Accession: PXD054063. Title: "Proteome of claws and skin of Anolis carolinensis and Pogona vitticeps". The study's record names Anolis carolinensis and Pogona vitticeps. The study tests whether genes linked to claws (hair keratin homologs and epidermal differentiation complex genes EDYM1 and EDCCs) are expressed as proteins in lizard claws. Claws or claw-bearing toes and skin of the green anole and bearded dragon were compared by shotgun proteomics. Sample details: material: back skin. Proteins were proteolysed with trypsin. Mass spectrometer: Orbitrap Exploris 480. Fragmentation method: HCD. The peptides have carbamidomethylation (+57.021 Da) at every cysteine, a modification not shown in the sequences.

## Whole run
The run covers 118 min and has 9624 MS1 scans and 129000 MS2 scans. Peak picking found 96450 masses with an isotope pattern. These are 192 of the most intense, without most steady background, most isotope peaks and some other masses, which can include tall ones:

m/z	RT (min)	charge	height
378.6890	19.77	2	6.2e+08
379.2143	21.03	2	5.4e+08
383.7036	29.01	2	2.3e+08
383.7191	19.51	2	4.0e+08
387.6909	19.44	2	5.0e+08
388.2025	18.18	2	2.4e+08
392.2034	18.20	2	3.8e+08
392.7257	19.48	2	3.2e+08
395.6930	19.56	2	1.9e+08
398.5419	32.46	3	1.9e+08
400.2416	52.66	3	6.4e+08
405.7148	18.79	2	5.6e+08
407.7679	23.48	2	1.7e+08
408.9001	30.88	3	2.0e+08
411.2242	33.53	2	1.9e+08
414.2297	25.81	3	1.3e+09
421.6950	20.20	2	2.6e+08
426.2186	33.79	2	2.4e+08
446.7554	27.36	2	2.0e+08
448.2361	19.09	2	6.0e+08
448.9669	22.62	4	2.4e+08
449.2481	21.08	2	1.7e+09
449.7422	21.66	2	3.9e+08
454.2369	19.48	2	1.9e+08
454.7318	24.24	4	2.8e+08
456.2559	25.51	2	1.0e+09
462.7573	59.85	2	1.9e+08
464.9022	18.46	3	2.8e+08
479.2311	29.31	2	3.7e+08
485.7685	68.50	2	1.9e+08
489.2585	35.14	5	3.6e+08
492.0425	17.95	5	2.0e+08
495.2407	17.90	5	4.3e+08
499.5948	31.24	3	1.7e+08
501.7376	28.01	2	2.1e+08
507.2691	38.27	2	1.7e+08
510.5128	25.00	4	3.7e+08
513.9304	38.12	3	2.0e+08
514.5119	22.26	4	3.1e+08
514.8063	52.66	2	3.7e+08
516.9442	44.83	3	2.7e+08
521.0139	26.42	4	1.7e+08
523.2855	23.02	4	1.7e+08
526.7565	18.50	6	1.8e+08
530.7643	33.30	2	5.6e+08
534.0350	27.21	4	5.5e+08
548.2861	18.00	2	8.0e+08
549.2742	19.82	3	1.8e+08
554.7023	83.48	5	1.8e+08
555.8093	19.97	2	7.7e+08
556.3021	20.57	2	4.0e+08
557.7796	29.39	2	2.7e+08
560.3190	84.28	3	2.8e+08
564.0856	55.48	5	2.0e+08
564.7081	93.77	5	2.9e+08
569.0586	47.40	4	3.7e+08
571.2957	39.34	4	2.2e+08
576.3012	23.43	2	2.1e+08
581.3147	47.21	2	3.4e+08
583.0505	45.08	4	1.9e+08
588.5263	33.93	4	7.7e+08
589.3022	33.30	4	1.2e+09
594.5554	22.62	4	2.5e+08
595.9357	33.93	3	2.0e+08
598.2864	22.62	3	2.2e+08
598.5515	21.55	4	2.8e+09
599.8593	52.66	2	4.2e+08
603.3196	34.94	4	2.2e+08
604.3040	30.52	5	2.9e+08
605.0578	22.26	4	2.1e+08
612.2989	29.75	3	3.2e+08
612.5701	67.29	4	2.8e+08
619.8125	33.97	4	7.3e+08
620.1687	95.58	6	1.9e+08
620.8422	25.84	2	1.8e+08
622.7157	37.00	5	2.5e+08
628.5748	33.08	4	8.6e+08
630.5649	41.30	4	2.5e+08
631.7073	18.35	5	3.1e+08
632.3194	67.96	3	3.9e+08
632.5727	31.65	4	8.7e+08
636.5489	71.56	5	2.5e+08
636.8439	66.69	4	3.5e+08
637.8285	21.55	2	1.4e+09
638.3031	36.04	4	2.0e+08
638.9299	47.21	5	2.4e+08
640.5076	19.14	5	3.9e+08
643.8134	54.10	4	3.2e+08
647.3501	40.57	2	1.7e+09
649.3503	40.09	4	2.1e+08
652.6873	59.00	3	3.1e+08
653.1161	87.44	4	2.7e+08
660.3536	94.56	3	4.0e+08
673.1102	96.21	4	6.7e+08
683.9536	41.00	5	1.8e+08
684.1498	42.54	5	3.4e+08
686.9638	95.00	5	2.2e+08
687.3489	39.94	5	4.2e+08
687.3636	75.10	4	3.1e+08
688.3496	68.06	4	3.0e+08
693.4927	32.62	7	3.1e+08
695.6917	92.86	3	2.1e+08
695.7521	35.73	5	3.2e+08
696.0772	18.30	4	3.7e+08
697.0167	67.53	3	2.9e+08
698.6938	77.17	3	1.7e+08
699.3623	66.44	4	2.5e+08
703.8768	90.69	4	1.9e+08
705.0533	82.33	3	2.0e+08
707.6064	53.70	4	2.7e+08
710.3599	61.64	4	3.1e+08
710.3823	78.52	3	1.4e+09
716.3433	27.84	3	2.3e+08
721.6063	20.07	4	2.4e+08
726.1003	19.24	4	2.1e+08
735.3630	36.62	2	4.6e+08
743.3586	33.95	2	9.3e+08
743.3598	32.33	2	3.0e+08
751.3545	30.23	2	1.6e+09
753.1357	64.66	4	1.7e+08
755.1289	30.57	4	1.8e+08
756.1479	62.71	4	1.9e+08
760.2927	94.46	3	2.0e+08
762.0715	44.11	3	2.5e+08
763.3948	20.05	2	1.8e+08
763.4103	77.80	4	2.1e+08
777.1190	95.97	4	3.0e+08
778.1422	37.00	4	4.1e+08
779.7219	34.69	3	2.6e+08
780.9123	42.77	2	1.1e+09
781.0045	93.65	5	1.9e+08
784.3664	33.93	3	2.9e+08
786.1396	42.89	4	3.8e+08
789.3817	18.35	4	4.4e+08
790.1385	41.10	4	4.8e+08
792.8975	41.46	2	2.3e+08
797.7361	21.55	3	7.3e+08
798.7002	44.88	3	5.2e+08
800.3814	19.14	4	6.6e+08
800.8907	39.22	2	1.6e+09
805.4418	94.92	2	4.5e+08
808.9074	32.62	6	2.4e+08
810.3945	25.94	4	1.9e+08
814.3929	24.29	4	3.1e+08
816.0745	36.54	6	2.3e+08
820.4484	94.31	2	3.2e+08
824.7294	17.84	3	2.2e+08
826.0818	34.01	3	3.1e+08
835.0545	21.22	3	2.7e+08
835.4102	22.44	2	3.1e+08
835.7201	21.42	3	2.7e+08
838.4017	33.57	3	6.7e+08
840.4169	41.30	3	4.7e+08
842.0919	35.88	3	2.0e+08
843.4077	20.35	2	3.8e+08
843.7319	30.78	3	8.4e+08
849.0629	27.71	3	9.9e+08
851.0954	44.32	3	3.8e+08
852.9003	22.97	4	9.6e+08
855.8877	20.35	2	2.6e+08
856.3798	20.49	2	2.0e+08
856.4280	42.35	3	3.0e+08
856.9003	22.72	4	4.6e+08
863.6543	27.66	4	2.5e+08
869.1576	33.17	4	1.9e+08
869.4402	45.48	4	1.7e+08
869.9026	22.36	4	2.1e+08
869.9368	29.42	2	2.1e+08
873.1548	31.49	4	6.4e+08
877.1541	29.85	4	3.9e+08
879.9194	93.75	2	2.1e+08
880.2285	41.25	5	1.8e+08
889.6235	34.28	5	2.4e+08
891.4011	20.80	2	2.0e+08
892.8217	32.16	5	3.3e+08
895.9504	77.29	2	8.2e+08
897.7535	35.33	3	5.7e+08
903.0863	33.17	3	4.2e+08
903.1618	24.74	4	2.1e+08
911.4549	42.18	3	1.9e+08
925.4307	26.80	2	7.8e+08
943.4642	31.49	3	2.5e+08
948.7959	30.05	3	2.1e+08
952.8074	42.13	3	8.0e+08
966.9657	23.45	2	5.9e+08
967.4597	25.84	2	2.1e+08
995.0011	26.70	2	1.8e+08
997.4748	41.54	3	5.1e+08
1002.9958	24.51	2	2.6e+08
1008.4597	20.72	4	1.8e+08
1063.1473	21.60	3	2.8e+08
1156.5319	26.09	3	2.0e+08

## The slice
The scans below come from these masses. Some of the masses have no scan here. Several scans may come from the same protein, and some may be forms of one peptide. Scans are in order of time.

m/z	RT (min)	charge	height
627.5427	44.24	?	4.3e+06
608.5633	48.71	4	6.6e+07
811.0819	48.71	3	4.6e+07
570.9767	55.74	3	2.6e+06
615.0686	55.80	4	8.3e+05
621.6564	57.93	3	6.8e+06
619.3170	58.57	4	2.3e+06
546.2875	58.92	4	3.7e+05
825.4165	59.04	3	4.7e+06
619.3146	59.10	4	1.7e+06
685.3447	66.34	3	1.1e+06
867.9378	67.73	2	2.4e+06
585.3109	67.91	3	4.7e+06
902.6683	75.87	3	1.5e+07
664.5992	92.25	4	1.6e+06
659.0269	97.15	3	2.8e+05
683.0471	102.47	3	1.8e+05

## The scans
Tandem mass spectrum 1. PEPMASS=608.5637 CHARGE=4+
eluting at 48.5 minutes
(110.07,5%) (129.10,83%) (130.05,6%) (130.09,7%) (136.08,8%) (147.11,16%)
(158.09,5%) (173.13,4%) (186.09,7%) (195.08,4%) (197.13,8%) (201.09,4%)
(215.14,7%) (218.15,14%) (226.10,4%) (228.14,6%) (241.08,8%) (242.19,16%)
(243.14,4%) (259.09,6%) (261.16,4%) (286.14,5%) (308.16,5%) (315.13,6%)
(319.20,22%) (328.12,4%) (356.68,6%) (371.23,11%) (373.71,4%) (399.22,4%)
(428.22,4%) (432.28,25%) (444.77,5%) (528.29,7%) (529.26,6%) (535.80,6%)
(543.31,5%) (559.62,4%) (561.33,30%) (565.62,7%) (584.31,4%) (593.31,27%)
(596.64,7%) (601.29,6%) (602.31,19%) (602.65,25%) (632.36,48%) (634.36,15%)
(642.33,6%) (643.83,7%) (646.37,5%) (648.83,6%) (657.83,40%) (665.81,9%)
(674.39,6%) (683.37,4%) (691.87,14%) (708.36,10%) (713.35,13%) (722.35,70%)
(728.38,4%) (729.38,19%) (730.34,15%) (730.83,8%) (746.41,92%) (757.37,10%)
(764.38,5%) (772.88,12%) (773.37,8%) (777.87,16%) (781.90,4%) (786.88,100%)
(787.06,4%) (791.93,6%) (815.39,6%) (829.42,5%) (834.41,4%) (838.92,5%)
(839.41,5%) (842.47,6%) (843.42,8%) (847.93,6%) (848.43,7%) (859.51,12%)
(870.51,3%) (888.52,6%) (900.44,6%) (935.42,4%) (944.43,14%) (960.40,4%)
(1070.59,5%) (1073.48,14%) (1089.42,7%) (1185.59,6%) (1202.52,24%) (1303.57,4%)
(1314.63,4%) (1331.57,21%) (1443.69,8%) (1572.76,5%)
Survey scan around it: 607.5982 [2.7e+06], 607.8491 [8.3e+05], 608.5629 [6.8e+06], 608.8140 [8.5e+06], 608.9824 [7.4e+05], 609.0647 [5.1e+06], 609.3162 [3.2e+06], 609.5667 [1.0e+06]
Peak identities: y1-18 at 129.10, y1-17 at 130.09, y1 at 147.11, int NA-28 at 158.09, int NA at 186.09, int LT-18 at 197.13, int AE at 201.09, int LT at 215.14, y2 at 218.15, int LN at 228.14, int EE-18 at 241.08, b2 at 242.19, int EL at 243.14, int EE at 259.09, int NAE at 315.13, y3 at 319.20, b3 at 371.23, y7^2 at 373.71, int ELNA at 428.22, y4 at 432.28, b9^2 at 535.80, y5-18 at 543.31, y5 at 561.33, b10-18^2 at 584.31, b10^2 at 593.31, y6 at 632.36, b11-18^2 at 648.83, b11^2 at 657.83, b12-18^2 at 713.35, b12^2 at 722.35, y7-17 at 729.38, y7 at 746.41, b13-18^2 at 777.87, b13^2 at 786.88, b14-18^2 at 834.41, y8-17 at 842.47, b14^2 at 843.42, b7 at 870.51, b15^2 at 900.44, b9 at 1070.59, b12 at 1443.69, b13 at 1572.76
Candidate: IKELTERAEDEEELNAELTAK [confident, 99%]
Source protein: Myosin-3 (LOC110075072, A0ABM5FM89)

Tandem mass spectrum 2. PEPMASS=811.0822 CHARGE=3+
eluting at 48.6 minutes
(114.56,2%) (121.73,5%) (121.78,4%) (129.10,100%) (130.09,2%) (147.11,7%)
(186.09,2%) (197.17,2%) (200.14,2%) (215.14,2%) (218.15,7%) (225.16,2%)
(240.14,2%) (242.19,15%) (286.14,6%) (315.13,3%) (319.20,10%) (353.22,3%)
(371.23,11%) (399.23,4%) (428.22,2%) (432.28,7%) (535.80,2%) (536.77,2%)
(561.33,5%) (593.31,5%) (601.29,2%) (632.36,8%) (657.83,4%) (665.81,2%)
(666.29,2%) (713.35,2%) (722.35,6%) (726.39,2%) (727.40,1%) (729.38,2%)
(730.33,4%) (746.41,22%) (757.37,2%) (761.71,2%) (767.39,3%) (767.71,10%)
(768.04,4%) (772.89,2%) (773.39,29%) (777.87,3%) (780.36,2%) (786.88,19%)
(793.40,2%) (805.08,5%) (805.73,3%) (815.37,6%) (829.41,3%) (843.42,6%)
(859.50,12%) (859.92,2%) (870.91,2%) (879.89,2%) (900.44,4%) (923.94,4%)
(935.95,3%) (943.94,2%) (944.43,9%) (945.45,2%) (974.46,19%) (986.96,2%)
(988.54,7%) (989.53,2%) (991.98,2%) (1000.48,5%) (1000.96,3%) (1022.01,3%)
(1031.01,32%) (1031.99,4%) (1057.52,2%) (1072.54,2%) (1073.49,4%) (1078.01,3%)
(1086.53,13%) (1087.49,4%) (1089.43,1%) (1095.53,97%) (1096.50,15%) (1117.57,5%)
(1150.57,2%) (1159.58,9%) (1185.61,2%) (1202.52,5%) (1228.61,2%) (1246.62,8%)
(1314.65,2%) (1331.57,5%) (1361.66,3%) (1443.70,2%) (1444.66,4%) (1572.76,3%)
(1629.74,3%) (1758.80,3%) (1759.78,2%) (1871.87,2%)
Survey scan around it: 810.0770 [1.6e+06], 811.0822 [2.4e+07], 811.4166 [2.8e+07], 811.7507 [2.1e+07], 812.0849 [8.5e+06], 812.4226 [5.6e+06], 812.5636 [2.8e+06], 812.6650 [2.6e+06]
Same neutral mass as scan 1, at another charge and at about the same time. Shared peaks include scan 1's b15^2, y1, y2, y3, y4, y5, y6 and y7.
Peak identities: y1-18 at 129.10, y1-17 at 130.09, y1 at 147.11, int NA at 186.09, y2-18 at 200.14, int LT at 215.14, y2 at 218.15, b2-17 at 225.16, b2 at 242.19, int NAE at 315.13, y3 at 319.20, b3-18 at 353.22, b3 at 371.23, int ELNA at 428.22, y4 at 432.28, b9^2 at 535.80, y5 at 561.33, b10^2 at 593.31, y6 at 632.36, b11^2 at 657.83, b12-18^2 at 713.35, b12^2 at 722.35, y7-17 at 729.38, y7 at 746.41, y20^3 at 773.39, b13-18^2 at 777.87, b13^2 at 786.88, p-18^3 at 805.08, b14^2 at 843.42, y8 at 859.50, b15^2 at 900.44, y16^2 at 923.94, b16^2 at 935.95, y17^2 at 974.46, y9 at 988.54, b17-17^2 at 991.98, b17^2 at 1000.48, y18-18^2 at 1022.01, y18^2 at 1031.01, y19-18^2 at 1086.53, y19^2 at 1095.53, y10 at 1117.57, y20-18^2 at 1150.57, y20^2 at 1159.58, b10 at 1185.61, y11-18 at 1228.61, y11 at 1246.62, b11 at 1314.65, y12 at 1361.66, b12 at 1443.70, b13 at 1572.76
Candidate: IKELTERAEDEEELNAELTAK [confident, 99%]
Source protein: Myosin-3 (LOC110075072, A0ABM5FM89)

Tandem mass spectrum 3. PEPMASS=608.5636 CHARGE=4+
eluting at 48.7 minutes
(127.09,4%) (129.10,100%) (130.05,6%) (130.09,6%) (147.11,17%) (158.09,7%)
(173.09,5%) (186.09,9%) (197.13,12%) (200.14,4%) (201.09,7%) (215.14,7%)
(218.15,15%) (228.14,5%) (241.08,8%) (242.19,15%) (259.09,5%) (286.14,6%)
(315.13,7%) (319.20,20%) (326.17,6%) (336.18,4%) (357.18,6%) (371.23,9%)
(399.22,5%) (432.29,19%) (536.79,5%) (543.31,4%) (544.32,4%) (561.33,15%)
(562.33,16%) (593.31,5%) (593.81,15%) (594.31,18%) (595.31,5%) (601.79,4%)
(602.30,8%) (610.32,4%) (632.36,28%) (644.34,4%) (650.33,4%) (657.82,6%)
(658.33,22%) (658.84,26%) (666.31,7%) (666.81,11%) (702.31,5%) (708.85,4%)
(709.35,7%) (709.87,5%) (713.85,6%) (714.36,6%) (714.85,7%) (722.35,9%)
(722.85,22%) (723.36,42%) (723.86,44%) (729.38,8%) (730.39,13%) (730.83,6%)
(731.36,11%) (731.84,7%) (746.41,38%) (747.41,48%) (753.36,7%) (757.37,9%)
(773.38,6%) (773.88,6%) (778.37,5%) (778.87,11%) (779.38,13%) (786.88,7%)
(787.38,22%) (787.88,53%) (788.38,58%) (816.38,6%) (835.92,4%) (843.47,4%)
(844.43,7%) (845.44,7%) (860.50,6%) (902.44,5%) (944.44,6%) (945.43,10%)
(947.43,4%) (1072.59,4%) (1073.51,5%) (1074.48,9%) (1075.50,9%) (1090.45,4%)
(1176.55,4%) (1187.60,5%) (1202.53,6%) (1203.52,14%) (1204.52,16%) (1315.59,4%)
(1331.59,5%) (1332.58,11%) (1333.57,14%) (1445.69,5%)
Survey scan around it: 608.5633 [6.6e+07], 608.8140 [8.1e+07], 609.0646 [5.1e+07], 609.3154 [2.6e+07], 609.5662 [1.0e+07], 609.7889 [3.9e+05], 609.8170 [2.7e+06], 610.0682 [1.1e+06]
Same precursor as scan 1 and at about the same time. Recurring here: that scan's b13^2, y1, y2, y3, y4, y5, y6 and y7.
Peak identities: y1-18 at 129.10, y1-17 at 130.09, y1 at 147.11, y2-18 at 200.14, y2 at 218.15, b2 at 242.19, int NAE at 315.13, y3 at 319.20, b3 at 371.23, y4 at 432.29, y5-18 at 543.31, y5 at 561.33, b10^2 at 593.31, y6 at 632.36, b11^2 at 657.82, b12-17^2 at 713.85, b12^2 at 722.35, y7-17 at 729.38, y7 at 746.41, y20^3 at 773.38, b13-17^2 at 778.37, b13^2 at 786.88
Candidate: IKELTERAEDEEELNAELTAK [confident, 99%]
Source protein: Myosin-3 (LOC110075072, A0ABM5FM89)

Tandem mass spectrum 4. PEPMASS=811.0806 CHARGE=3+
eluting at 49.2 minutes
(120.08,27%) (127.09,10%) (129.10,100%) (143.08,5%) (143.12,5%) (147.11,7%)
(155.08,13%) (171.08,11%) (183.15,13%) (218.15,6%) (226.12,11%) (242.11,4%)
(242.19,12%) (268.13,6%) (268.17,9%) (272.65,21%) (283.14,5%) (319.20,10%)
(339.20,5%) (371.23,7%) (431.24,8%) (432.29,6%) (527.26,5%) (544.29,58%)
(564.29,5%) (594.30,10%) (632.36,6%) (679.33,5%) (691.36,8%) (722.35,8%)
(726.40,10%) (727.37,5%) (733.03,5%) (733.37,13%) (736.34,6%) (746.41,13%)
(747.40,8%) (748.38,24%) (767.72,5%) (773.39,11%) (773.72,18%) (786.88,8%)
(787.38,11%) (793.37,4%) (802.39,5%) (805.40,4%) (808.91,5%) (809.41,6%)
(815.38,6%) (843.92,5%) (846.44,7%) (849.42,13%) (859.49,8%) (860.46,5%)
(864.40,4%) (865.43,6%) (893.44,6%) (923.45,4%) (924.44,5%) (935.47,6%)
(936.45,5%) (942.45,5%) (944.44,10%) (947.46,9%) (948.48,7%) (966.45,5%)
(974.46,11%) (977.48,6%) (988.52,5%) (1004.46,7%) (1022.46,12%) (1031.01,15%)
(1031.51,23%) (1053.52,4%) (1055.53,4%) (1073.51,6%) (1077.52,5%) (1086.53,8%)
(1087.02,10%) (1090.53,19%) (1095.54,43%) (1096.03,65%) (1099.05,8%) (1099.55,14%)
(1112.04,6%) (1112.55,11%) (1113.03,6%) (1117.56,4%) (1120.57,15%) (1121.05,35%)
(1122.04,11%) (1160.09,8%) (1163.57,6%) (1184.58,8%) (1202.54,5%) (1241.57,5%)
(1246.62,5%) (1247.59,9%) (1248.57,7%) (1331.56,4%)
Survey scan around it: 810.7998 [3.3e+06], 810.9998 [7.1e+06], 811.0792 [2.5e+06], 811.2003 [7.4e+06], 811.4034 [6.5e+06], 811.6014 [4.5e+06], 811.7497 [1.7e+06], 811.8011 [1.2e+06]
The same precursor as scan 2. Recurring here: scan 2's y7, y8, y10, y11, y17^2, y18^2, y19^2 and y20^3.
Peak identities: y1-18 at 129.10, y1 at 147.11, y2 at 218.15, b2 at 242.19, y5-17^2 at 272.65, y3 at 319.20, b3 at 371.23, y6 at 632.36, b12^2 at 722.35, y7 at 746.41, y20^3 at 773.39, y20^3 iso1 at 773.72, b13^2 at 786.88, b13^2 iso1 at 787.38, p-17^3 at 805.40, y8 at 859.49, y17^2 at 974.46, y9 at 988.52, y18^2 at 1031.01, y19-18^2 at 1086.53, y19-17^2 at 1087.02, y19^2 at 1095.54, y19^2 iso1 at 1096.03, b19-17^2 at 1099.05, y10-18 at 1099.55, y10 at 1117.56, y11 at 1246.62
Candidate: IKELTERAEDEEELNAELTAK [confident, 99%]
Source protein: Myosin-3 (LOC110075072, A0ABM5FM89)

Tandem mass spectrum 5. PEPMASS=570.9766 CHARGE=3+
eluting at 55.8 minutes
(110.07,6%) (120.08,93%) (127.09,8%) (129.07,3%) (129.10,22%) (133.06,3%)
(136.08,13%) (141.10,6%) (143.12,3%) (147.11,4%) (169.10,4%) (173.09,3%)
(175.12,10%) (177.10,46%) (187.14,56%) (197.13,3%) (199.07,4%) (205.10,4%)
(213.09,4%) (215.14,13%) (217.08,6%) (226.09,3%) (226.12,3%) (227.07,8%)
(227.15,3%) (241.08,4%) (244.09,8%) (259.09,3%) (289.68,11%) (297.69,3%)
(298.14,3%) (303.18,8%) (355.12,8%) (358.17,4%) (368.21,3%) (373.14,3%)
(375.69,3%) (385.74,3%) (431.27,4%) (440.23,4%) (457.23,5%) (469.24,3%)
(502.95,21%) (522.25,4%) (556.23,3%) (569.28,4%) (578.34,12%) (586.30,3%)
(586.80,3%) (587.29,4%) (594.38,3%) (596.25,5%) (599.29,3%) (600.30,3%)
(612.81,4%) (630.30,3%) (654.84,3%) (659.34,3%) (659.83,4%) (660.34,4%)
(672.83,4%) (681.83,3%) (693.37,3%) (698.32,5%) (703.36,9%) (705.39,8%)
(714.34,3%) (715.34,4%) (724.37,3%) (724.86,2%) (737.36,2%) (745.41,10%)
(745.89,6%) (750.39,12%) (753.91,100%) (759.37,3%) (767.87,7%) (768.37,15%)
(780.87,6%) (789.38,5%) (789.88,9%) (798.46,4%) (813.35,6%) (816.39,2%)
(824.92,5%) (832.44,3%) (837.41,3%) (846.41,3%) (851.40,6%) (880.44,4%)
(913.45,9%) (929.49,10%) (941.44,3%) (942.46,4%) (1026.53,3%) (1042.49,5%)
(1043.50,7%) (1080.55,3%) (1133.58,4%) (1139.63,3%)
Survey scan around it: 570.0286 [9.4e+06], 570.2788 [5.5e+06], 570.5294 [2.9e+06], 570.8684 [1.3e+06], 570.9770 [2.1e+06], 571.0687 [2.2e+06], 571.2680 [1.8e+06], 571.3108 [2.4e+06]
Peak identities: immonium F at 120.08, immonium Y at 136.08, y1 at 175.12, a2 at 177.10, b2 at 205.10, y4^2 at 289.68, y2 at 303.18, int PNR at 368.21, y6^2 at 375.69, y3 at 431.27, y7^2 at 457.23, y12^3 at 502.95, y4 at 578.34, int PNRIL at 594.38, y5 at 693.37, y11^2 at 705.39, y12-17^2 at 745.41, y6 at 750.39, y12^2 at 753.91, b7 at 798.46, y7 at 913.45, y8 at 1026.53, b10 at 1133.58, y9 at 1139.63
Candidate: GFPNRILYGDFKQR [confident, 99%]
Source protein: Myosin-3 (LOC110075072, A0ABM5FM89)

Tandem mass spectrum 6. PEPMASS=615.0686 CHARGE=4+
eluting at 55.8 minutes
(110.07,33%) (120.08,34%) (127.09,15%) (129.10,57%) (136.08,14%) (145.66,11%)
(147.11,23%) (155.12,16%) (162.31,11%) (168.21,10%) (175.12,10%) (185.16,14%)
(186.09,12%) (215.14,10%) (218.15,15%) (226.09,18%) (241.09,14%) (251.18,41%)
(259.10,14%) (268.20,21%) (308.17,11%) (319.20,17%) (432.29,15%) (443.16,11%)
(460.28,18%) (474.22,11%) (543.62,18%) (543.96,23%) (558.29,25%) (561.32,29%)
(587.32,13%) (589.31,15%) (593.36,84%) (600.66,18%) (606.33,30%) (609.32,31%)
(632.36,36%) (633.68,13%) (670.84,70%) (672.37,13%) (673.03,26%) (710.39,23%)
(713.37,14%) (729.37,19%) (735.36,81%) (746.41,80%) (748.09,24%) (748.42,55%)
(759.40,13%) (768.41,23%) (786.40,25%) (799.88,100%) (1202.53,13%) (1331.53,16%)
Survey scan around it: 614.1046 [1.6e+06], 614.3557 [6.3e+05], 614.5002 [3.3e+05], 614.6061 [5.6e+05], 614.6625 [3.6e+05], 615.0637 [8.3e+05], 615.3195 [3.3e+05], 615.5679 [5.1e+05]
Compared with scan 1, the neutral mass is about 26.02 Da heavier. Shared peaks include that scan's y1, y2, y3, y4, y5, y6 and y7. Shifted by that mass, divided by the ion's charge: that scan's b2 to 268.20, b10^2 to 606.33, b11^2 to 670.84, b12^2 to 735.36, b13^2 to 799.88.
Peak identities: y1-18 at 129.10, y1 at 147.11, int NA at 186.09, int LT at 215.14, y2 at 218.15, b2-17 at 251.18, int EE at 259.10, b2 at 268.20, y6-17^2 at 308.17, y3 at 319.20, y4 at 432.29, y5 at 561.32, b5-18 at 593.36, b10^2 at 606.33, y6 at 632.36, b11^2 at 670.84, y7-17 at 729.37, b12^2 at 735.36, y7 at 746.41, b13^2 at 799.88
Candidate: (+26.02)-IKELTERAEDEEELNAELTAK [fairly confident, 85%]; alternatively another sequence or form [doubtful, 15%]
Source protein: Myosin-3 (LOC110075072, A0ABM5FM89)

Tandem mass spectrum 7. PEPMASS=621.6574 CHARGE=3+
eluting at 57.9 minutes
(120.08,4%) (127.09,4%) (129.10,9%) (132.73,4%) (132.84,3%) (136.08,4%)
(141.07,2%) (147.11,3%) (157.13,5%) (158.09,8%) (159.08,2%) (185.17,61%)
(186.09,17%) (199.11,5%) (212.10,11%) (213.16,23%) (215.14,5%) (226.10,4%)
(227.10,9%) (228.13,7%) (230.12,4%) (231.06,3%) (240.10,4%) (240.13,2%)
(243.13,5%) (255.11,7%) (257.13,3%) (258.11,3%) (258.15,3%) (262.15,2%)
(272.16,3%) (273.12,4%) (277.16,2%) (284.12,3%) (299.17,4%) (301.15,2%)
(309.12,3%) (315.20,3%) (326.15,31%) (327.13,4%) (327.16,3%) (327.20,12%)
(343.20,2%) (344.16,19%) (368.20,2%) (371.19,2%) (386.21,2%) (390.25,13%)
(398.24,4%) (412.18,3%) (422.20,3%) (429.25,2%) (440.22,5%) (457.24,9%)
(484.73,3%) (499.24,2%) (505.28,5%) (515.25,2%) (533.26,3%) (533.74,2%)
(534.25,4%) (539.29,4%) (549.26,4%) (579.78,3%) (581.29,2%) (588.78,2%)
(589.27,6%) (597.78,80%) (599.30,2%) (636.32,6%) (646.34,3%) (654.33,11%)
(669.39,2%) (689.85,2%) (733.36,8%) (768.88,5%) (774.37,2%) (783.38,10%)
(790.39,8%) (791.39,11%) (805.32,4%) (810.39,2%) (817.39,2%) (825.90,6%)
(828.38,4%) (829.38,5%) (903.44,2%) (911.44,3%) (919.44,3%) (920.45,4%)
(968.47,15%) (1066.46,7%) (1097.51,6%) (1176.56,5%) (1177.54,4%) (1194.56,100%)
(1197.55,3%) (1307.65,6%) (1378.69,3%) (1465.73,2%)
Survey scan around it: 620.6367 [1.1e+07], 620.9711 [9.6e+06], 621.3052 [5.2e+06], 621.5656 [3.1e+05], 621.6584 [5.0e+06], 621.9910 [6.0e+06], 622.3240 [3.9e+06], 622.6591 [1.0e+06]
Peak identities: immonium F at 120.08, y1-18 at 129.10, int AS-18 at 141.07, y1 at 147.11, int NA-28 at 158.09, int AS at 159.08, a2 at 185.17, int NA at 186.09, int PE-28 at 199.11, int ASA-18 at 212.10, b2 at 213.16, int PE at 227.10, int LN at 228.13, int ASA at 230.12, int NAS-18 at 255.11, int SAI at 272.16, int NAS at 273.12, int PEG at 284.12, int LNA at 299.17, b3 at 327.20, int ASAI at 343.20, int NASA at 344.16, int LNAS at 386.21, y3 at 390.25, b4 at 398.24, int PEGQ at 412.18, y8^2 at 484.73, y4 at 505.28, b6-17 at 539.29, y9^2 at 549.26, y10-18^2 at 588.78, y10-17^2 at 589.27, y10^2 at 597.78, y5 at 636.32, y11^2 at 654.33, b7 at 669.39, y12^2 at 689.85, y13^2 at 733.36, y14^2 at 768.88, y6 at 783.38, y15-17^2 at 817.39, y15^2 at 825.90, y7 at 911.44, y8 at 968.47, y9 at 1097.51, y10-18 at 1176.56, y10-17 at 1177.54, y10 at 1194.56, y11 at 1307.65, y12 at 1378.69, y13 at 1465.73
Candidate: VLNASAIPEGQFMDSRK [confident, 99%]
Source protein: Myosin-3 (LOC110075072, A0ABM5FM89)
Another precursor seems to contribute: LEQQVDDLEGSLEQEK [z=3] - b2 at 243.13, b3 at 371.19, y4 at 533.26, y5 at 646.34, y7 at 790.39, b7 at 828.38, y8 at 919.44

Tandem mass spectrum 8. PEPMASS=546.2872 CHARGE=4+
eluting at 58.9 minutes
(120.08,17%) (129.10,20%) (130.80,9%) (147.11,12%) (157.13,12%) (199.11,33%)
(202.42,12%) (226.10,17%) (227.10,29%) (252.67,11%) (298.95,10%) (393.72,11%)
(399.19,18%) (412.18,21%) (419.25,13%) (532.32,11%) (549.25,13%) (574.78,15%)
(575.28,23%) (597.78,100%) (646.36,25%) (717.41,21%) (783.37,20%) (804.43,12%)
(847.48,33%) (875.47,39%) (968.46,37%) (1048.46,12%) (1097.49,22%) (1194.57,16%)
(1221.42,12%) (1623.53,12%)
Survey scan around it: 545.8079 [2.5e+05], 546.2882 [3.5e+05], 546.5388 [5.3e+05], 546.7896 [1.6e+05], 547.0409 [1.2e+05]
Against scan 7, the neutral mass is about 319.17 Da heavier. Recurring here: that scan's y1, y6, y8, y9, y9^2, y10 and y10^2. Shifted by that mass: that scan's b2 to 532.32 (b4 here), b3 to 646.36 (b5 here), b4 to 717.41 (b6 here).
Peak identities: immonium F at 120.08, y1-18 at 129.10, y1 at 147.11, int PE-28 at 199.11, int PE at 227.10, b7-18^2 at 393.72, int PEGQ at 412.18, b3 at 419.25, b4 at 532.32, y9^2 at 549.25, y10^2 at 597.78, b5 at 646.36, b6 at 717.41, y6 at 783.37, b7 at 804.43, a8 at 847.48, b8 at 875.47, y8 at 968.46, y9 at 1097.49, y10 at 1194.57
Candidate: YRVLNASAIPEGQFMDSRK [confident, 99%]
Source protein: Myosin-3 (LOC110075072, A0ABM5FM89)

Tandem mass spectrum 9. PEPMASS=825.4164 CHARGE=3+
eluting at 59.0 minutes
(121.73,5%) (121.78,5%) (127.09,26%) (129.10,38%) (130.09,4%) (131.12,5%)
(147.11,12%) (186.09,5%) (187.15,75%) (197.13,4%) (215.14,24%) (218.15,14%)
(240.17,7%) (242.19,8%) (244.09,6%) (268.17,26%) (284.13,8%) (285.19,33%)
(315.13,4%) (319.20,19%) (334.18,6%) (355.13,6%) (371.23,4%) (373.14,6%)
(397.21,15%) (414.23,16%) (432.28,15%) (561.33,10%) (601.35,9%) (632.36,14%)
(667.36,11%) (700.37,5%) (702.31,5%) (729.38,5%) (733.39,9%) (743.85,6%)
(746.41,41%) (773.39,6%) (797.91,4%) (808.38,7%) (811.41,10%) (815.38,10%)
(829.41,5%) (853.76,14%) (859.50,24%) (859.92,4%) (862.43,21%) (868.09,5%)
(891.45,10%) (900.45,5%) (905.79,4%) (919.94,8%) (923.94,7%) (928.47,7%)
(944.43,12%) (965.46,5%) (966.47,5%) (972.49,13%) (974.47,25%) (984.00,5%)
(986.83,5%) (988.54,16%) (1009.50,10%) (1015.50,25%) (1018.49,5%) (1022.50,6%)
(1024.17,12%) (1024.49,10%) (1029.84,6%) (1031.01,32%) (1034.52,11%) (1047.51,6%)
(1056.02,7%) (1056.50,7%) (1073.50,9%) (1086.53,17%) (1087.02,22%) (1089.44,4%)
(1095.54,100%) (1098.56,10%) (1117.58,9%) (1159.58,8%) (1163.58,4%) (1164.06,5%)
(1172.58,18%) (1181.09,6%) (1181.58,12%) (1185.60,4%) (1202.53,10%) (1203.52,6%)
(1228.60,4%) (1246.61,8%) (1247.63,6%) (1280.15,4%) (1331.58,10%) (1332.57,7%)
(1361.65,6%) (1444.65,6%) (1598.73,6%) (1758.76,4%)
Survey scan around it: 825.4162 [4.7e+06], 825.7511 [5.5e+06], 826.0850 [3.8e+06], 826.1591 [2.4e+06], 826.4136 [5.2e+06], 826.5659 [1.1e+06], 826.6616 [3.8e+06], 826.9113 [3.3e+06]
Relative to scan 1, the neutral mass is about 43.00 Da heavier. Recurring here: scan 1's y1, y2, y3, y4, y5, y6 and y7. Moved by the same mass, divided by the ion's charge: scan 1's b2 to 285.19, b3 to 414.23, b12^2 to 743.85, b13^2 to 808.38.
Peak identities: y1-18 at 129.10, y1-17 at 130.09, y1 at 147.11, int NA at 186.09, int LT-28 at 187.15, int LT-18 at 197.13, int LT at 215.14, y2 at 218.15, b2-17 at 268.17, b2 at 285.19, int NAE at 315.13, y3 at 319.20, b3-17 at 397.21, b3 at 414.23, y4 at 432.28, y5 at 561.33, y6 at 632.36, y7-17 at 729.38, b12^2 at 743.85, y7 at 746.41, b13^2 at 808.38, y8 at 859.50, y16^2 at 923.94, y17-18^2 at 965.46, y17^2 at 974.47, y9 at 988.54, y18-17^2 at 1022.50, y18^2 at 1031.01, y19-18^2 at 1086.53, y19-17^2 at 1087.02, y19^2 at 1095.54, y10 at 1117.58, y20-17^2 at 1172.58, y20^2 at 1181.09, b10 at 1228.60, y11 at 1246.61, y12 at 1361.65, b13-17 at 1598.73
Candidate: IK(+43.01)ELTERAEDEEELNAELTAK [fairly confident, 85%]; alternatively (+43.01)-IKELTERAEDEEELNAELTAK [doubtful, 5%]
Localization is not certain.
Source protein: Myosin-3 (LOC110075072, A0ABM5FM89)

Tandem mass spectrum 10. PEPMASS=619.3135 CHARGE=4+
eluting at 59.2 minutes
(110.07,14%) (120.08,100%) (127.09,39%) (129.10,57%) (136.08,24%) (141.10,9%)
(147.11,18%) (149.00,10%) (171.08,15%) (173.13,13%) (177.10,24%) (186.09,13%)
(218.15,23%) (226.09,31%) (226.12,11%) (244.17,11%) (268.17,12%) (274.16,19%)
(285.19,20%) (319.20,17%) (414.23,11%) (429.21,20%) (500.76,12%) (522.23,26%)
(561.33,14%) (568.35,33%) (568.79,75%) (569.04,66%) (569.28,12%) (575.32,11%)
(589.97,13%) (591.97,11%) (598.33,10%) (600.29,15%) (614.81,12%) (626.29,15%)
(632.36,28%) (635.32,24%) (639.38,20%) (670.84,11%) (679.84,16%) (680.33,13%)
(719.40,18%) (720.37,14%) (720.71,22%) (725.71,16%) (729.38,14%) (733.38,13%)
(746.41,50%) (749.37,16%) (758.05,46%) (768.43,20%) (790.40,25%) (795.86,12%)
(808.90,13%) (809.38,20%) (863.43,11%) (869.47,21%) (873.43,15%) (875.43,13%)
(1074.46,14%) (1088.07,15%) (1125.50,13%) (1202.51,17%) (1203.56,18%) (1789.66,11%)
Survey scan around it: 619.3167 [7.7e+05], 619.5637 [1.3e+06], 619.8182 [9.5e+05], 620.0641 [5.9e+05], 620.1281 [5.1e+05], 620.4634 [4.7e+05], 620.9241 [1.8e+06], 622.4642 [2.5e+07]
Peak identities: y1-18 at 129.10, y1 at 147.11, y2 at 218.15, b2-17 at 268.17, b2 at 285.19, y3 at 319.20, b3 at 414.23, y5 at 561.33, b10^2 at 614.81, y6 at 632.36, y7-17 at 729.38, y7 at 746.41
Candidate: IK(+43.01)ELTERAEDEEELNAELTAK [doubtful, 35%]; alternatively another sequence or form [leaning, 65%]
Source protein: Myosin-3 (LOC110075072, A0ABM5FM89), if the peptide is right

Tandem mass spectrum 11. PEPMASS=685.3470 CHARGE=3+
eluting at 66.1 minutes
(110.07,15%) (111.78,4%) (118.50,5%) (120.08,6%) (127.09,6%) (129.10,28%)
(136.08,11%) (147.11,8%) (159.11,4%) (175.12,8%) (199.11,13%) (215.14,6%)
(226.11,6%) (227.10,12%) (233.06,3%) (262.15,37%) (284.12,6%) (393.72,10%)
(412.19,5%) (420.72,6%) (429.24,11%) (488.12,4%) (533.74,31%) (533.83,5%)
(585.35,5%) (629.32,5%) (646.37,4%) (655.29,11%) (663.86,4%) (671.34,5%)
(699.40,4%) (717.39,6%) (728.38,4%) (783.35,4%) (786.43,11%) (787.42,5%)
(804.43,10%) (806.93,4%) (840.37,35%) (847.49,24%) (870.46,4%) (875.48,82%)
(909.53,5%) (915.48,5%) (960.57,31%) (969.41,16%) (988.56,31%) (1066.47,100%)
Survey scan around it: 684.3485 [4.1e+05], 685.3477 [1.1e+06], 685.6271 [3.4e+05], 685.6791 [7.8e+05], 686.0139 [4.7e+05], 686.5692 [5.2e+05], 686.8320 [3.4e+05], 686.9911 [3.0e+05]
Relative to scan 8, the neutral mass is about 128.10 Da lighter. The peaks in common include that scan's b5, b7 and b8. Moved by the same mass, divided by the ion's charge: scan 8's y8 to 840.37 (y7 here), y9 to 969.41 (y8 here), y10 to 1066.47 (y9 here), y10^2 to 533.74 (y9^2 here).
Peak identities: immonium F at 120.08, immonium Y at 136.08, y1 at 175.12, int PE-28 at 199.11, int PE at 227.10, y2 at 262.15, int PEG at 284.12, b7-18^2 at 393.72, int PEGQ at 412.19, b8-18^2 at 429.24, y9^2 at 533.74, b5 at 646.37, y5 at 655.29, b6-18 at 699.40, y6 at 783.35, b7-18 at 786.43, b7-17 at 787.42, b7 at 804.43, y7 at 840.37, a8 at 847.49, b8 at 875.48, a9 at 960.57, y8 at 969.41, b9 at 988.56, y9 at 1066.47
Candidate: YRVLNASAIPEGQFMDSR [confident, 99%]
Source protein: Myosin-3 (LOC110075072, A0ABM5FM89)

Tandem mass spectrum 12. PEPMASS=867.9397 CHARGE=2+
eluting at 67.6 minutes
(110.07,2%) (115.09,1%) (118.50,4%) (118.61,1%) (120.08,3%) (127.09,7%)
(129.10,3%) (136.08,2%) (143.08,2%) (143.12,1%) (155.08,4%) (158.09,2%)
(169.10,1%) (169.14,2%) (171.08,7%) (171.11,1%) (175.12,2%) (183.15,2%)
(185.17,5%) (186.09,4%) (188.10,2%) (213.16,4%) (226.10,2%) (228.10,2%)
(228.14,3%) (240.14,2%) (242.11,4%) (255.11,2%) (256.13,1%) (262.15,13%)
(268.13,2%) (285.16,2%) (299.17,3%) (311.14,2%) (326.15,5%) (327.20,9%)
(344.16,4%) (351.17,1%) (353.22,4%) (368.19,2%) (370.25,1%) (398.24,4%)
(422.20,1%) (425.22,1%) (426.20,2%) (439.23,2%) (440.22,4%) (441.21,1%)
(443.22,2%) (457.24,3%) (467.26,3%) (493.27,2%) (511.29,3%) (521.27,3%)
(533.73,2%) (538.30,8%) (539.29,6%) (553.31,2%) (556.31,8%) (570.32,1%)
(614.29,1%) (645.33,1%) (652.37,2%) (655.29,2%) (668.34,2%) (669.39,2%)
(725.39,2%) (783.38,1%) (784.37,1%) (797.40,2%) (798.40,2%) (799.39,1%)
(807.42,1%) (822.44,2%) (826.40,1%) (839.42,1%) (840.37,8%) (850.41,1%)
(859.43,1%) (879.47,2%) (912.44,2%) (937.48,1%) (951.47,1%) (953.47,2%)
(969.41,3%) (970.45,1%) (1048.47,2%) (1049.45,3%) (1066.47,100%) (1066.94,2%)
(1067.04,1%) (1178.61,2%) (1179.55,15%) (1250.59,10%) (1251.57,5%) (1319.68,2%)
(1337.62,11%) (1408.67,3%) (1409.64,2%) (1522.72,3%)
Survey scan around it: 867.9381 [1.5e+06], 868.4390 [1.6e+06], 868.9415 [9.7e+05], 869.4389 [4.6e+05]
Compared with scan 7, this peptide measures about 128.09 Da lighter. The peaks in common include scan 7's b2, b3, b4 and b7. Moved by the same mass, divided by the ion's charge: scan 7's y6 to 655.29 (y5 here), y8 to 840.37 (y7 here), y9 to 969.41 (y8 here), y10 to 1066.47 (y9 here), y10^2 to 533.73 (y9^2 here).
Peak identities: immonium F at 120.08, y1-17 at 158.09, y1 at 175.12, a2 at 185.17, int NA at 186.09, b2 at 213.16, int LN at 228.14, y2 at 262.15, int LNA at 299.17, b3 at 327.20, int NASA at 344.16, a4 at 370.25, b4 at 398.24, b5-18 at 467.26, y9^2 at 533.73, b6-18 at 538.30, b6-17 at 539.29, b6 at 556.31, b7-17 at 652.37, y5 at 655.29, b7 at 669.39, y7 at 840.37, y8 at 969.41, y9-18 at 1048.47, y9-17 at 1049.45, y9 at 1066.47, y10 at 1179.55, y11 at 1250.59, y12 at 1337.62, y13 at 1408.67, y14 at 1522.72
Candidate: VLNASAIPEGQFMDSR [fairly confident, 90%]
Source protein: Myosin-3 (LOC110075072, A0ABM5FM89)

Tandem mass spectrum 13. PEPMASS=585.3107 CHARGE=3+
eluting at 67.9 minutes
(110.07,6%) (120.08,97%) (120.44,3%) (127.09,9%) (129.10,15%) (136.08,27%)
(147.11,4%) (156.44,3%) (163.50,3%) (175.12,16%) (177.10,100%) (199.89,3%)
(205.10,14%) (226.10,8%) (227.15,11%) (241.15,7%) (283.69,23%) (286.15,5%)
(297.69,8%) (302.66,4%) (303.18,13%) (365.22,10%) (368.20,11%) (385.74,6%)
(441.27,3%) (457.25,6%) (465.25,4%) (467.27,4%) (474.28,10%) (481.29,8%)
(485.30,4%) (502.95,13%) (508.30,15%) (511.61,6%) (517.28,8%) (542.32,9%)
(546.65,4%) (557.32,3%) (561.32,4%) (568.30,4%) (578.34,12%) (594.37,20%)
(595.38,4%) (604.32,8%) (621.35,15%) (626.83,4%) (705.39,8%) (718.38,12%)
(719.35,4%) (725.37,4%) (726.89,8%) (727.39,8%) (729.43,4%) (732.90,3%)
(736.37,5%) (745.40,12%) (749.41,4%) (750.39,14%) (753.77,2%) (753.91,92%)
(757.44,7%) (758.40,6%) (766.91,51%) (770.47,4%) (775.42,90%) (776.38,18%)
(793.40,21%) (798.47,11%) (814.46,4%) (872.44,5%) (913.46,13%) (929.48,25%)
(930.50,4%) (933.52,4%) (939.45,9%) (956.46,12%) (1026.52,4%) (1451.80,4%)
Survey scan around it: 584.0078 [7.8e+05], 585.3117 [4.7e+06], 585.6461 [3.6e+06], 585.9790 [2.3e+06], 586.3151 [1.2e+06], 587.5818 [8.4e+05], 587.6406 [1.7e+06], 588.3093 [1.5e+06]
Against scan 5, the neutral mass is about 43.00 Da heavier. Recurring here: scan 5's b2, b7, y1 and y2. Moved by the same mass: that scan's y3 to 474.28, y4 to 621.35, y5 to 736.37, y6 to 793.40, y7 to 956.46.
Peak identities: immonium F at 120.08, immonium Y at 136.08, y1 at 175.12, a2 at 177.10, b2 at 205.10, y2-17 at 286.15, y4-17^2 at 302.66, y2 at 303.18, int PNR at 368.20, y3-17 at 457.25, y3 at 474.28, int PNRI at 481.29, y12^3 at 517.28, int PNRIL at 594.37, y4-17 at 604.32, y4 at 621.35, y11-17^2 at 718.38, y5-17 at 719.35, y11^2 at 726.89, y11^2 iso1 at 727.39, y5 at 736.37, int PNRILY at 757.44, y12-17^2 at 766.91, a7 at 770.47, y12^2 at 775.42, y6-17 at 776.38, y6 at 793.40, b7 at 798.47, y7 at 956.46
Candidate: GFPNRILYGDFK(+43.01)QR [fairly confident, 90%]
Source protein: Myosin-3 (LOC110075072, A0ABM5FM89)

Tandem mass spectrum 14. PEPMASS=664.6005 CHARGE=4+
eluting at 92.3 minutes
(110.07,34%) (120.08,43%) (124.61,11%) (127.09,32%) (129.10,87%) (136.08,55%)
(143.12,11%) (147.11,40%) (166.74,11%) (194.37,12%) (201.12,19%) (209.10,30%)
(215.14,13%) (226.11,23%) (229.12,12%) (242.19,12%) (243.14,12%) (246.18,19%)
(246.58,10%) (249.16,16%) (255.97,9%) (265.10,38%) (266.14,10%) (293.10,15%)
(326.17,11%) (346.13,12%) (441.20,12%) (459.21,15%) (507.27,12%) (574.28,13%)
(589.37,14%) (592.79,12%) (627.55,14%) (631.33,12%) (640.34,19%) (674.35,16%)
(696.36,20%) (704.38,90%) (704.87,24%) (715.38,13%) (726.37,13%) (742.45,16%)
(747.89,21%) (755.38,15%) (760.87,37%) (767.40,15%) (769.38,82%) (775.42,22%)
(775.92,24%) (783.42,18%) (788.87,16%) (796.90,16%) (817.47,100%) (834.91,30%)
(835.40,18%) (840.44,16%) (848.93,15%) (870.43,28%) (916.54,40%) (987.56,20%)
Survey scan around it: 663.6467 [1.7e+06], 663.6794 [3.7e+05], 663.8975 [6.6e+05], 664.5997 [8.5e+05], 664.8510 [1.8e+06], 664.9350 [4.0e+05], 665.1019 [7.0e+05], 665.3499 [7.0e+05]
Peak identities: immonium H at 110.07, y1-18 at 129.10, y1 at 147.11, int LD-28 at 201.12, b2 at 209.10, int LT at 215.14, int LD at 229.12, y2 at 246.18, int DET at 346.13, int LDET at 459.21, b11-18^2 at 631.33, b11^2 at 640.34, b12-17^2 at 696.36, y6 at 704.38, b12^2 at 704.87, b13-17^2 at 760.87, b13^2 at 769.38, y7 at 817.47, b14^2 at 834.91, b15^2 at 870.43, y8 at 916.54, y9 at 987.56
Candidate: HATENKVK(+43.01)NLTEEMAVLDETIVK [doubtful, 20%]; alternatively HATENK(+43.01)VKNLTEEMAVLDETIVK [doubtful, 15%]; alternatively another sequence or form [leaning, 65%]
Localization is not certain.
Source protein: Myosin-3 (LOC110075072, A0ABM5FM89), if the peptide is right

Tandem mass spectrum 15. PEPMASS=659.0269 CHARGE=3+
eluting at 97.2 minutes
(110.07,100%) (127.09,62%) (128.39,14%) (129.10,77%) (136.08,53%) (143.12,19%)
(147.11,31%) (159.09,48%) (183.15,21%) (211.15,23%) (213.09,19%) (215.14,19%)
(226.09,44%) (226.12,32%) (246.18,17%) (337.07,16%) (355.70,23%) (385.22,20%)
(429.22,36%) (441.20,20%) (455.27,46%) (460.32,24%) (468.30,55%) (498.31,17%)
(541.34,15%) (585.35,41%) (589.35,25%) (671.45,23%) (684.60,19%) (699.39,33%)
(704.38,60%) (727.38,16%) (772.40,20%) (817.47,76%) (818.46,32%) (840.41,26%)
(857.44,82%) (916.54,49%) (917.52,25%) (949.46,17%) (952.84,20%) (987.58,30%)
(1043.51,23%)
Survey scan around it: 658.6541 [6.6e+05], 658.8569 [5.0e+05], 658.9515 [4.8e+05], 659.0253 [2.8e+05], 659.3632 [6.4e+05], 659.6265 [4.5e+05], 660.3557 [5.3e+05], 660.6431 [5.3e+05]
Peak identities: b2-18^2 at 127.09, y1-18 at 129.10, y1 at 147.11, y2 at 246.18, b6-18^2 at 355.70, b3 at 385.22, b7^2 at 429.22, y4 at 460.32, b4 at 498.31, y5 at 589.35, y6 at 704.38, y7 at 817.47, b7-17 at 840.41, b7 at 857.44, y8 at 916.54, y9 at 987.58
Candidate: (+43.01)-VKNLTEEMAVLDETIVK [tentative, 55%]; alternatively VK(+43.01)NLTEEMAVLDETIVK [doubtful, 30%]; alternatively another sequence or form [doubtful, 15%]
Localization is not certain.
Source protein: Myosin-3 (LOC110075072, A0ABM5FM89)

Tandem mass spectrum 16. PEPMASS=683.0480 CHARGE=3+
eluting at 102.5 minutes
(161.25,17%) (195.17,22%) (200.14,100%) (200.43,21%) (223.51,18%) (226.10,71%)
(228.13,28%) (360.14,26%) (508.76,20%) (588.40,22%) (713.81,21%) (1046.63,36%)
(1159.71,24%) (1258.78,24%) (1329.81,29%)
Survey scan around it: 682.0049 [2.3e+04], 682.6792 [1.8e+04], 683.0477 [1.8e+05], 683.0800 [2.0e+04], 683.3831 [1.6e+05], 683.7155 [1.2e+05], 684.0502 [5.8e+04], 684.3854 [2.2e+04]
Peak identities: a2 at 200.14, b2 at 228.13, y5 at 588.40, y9 at 1046.63, y10 at 1159.71, y11 at 1258.78, y12 at 1329.81
Candidate: NLTEEMAVLDETIVKLTK [fairly confident, 90%]
Source protein: Myosin-3 (LOC110075072, A0ABM5FM89)

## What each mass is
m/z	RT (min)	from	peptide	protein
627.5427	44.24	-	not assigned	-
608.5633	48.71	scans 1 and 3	IKELTERAEDEEELNAELTAK	Myosin-3 (A0ABM5FM89)
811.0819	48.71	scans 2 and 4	IKELTERAEDEEELNAELTAK	Myosin-3 (A0ABM5FM89)
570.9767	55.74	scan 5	GFPNRILYGDFKQR	Myosin-3 (A0ABM5FM89)
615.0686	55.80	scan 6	(+26.02)-IKELTERAEDEEELNAELTAK	Myosin-3 (A0ABM5FM89)
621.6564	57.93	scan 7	VLNASAIPEGQFMDSRK	Myosin-3 (A0ABM5FM89)
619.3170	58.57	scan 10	IK(+43.01)ELTERAEDEEELNAELTAK (only a guess)	Myosin-3 (A0ABM5FM89), if the peptide is right
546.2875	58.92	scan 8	YRVLNASAIPEGQFMDSRK	Myosin-3 (A0ABM5FM89)
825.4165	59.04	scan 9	IK(+43.01)ELTERAEDEEELNAELTAK (site uncertain)	Myosin-3 (A0ABM5FM89)
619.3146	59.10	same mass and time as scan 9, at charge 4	IK(+43.01)ELTERAEDEEELNAELTAK (site uncertain)	Myosin-3 (A0ABM5FM89)
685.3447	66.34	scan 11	YRVLNASAIPEGQFMDSR	Myosin-3 (A0ABM5FM89)
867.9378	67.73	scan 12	VLNASAIPEGQFMDSR	Myosin-3 (A0ABM5FM89)
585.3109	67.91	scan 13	GFPNRILYGDFK(+43.01)QR	Myosin-3 (A0ABM5FM89)
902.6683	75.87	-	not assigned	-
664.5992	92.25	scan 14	HATENKVK(+43.01)NLTEEMAVLDETIVK (only a guess)	Myosin-3 (A0ABM5FM89), if the peptide is right
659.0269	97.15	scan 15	(+43.01)-VKNLTEEMAVLDETIVK (site uncertain)	Myosin-3 (A0ABM5FM89)
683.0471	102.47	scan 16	NLTEEMAVLDETIVKLTK	Myosin-3 (A0ABM5FM89)

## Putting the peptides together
- Scans 1, 2, 3, 4, 5, 6, 7, 8, 9, 11, 12, 13, 15 and 16: 8 peptides of Myosin-3 (LOC110075072, A0ABM5FM89). These scans cover residues 747-779, 958-978 and 1014-1033 of its 1977 residues. Scans 10 and 14 may belong here too.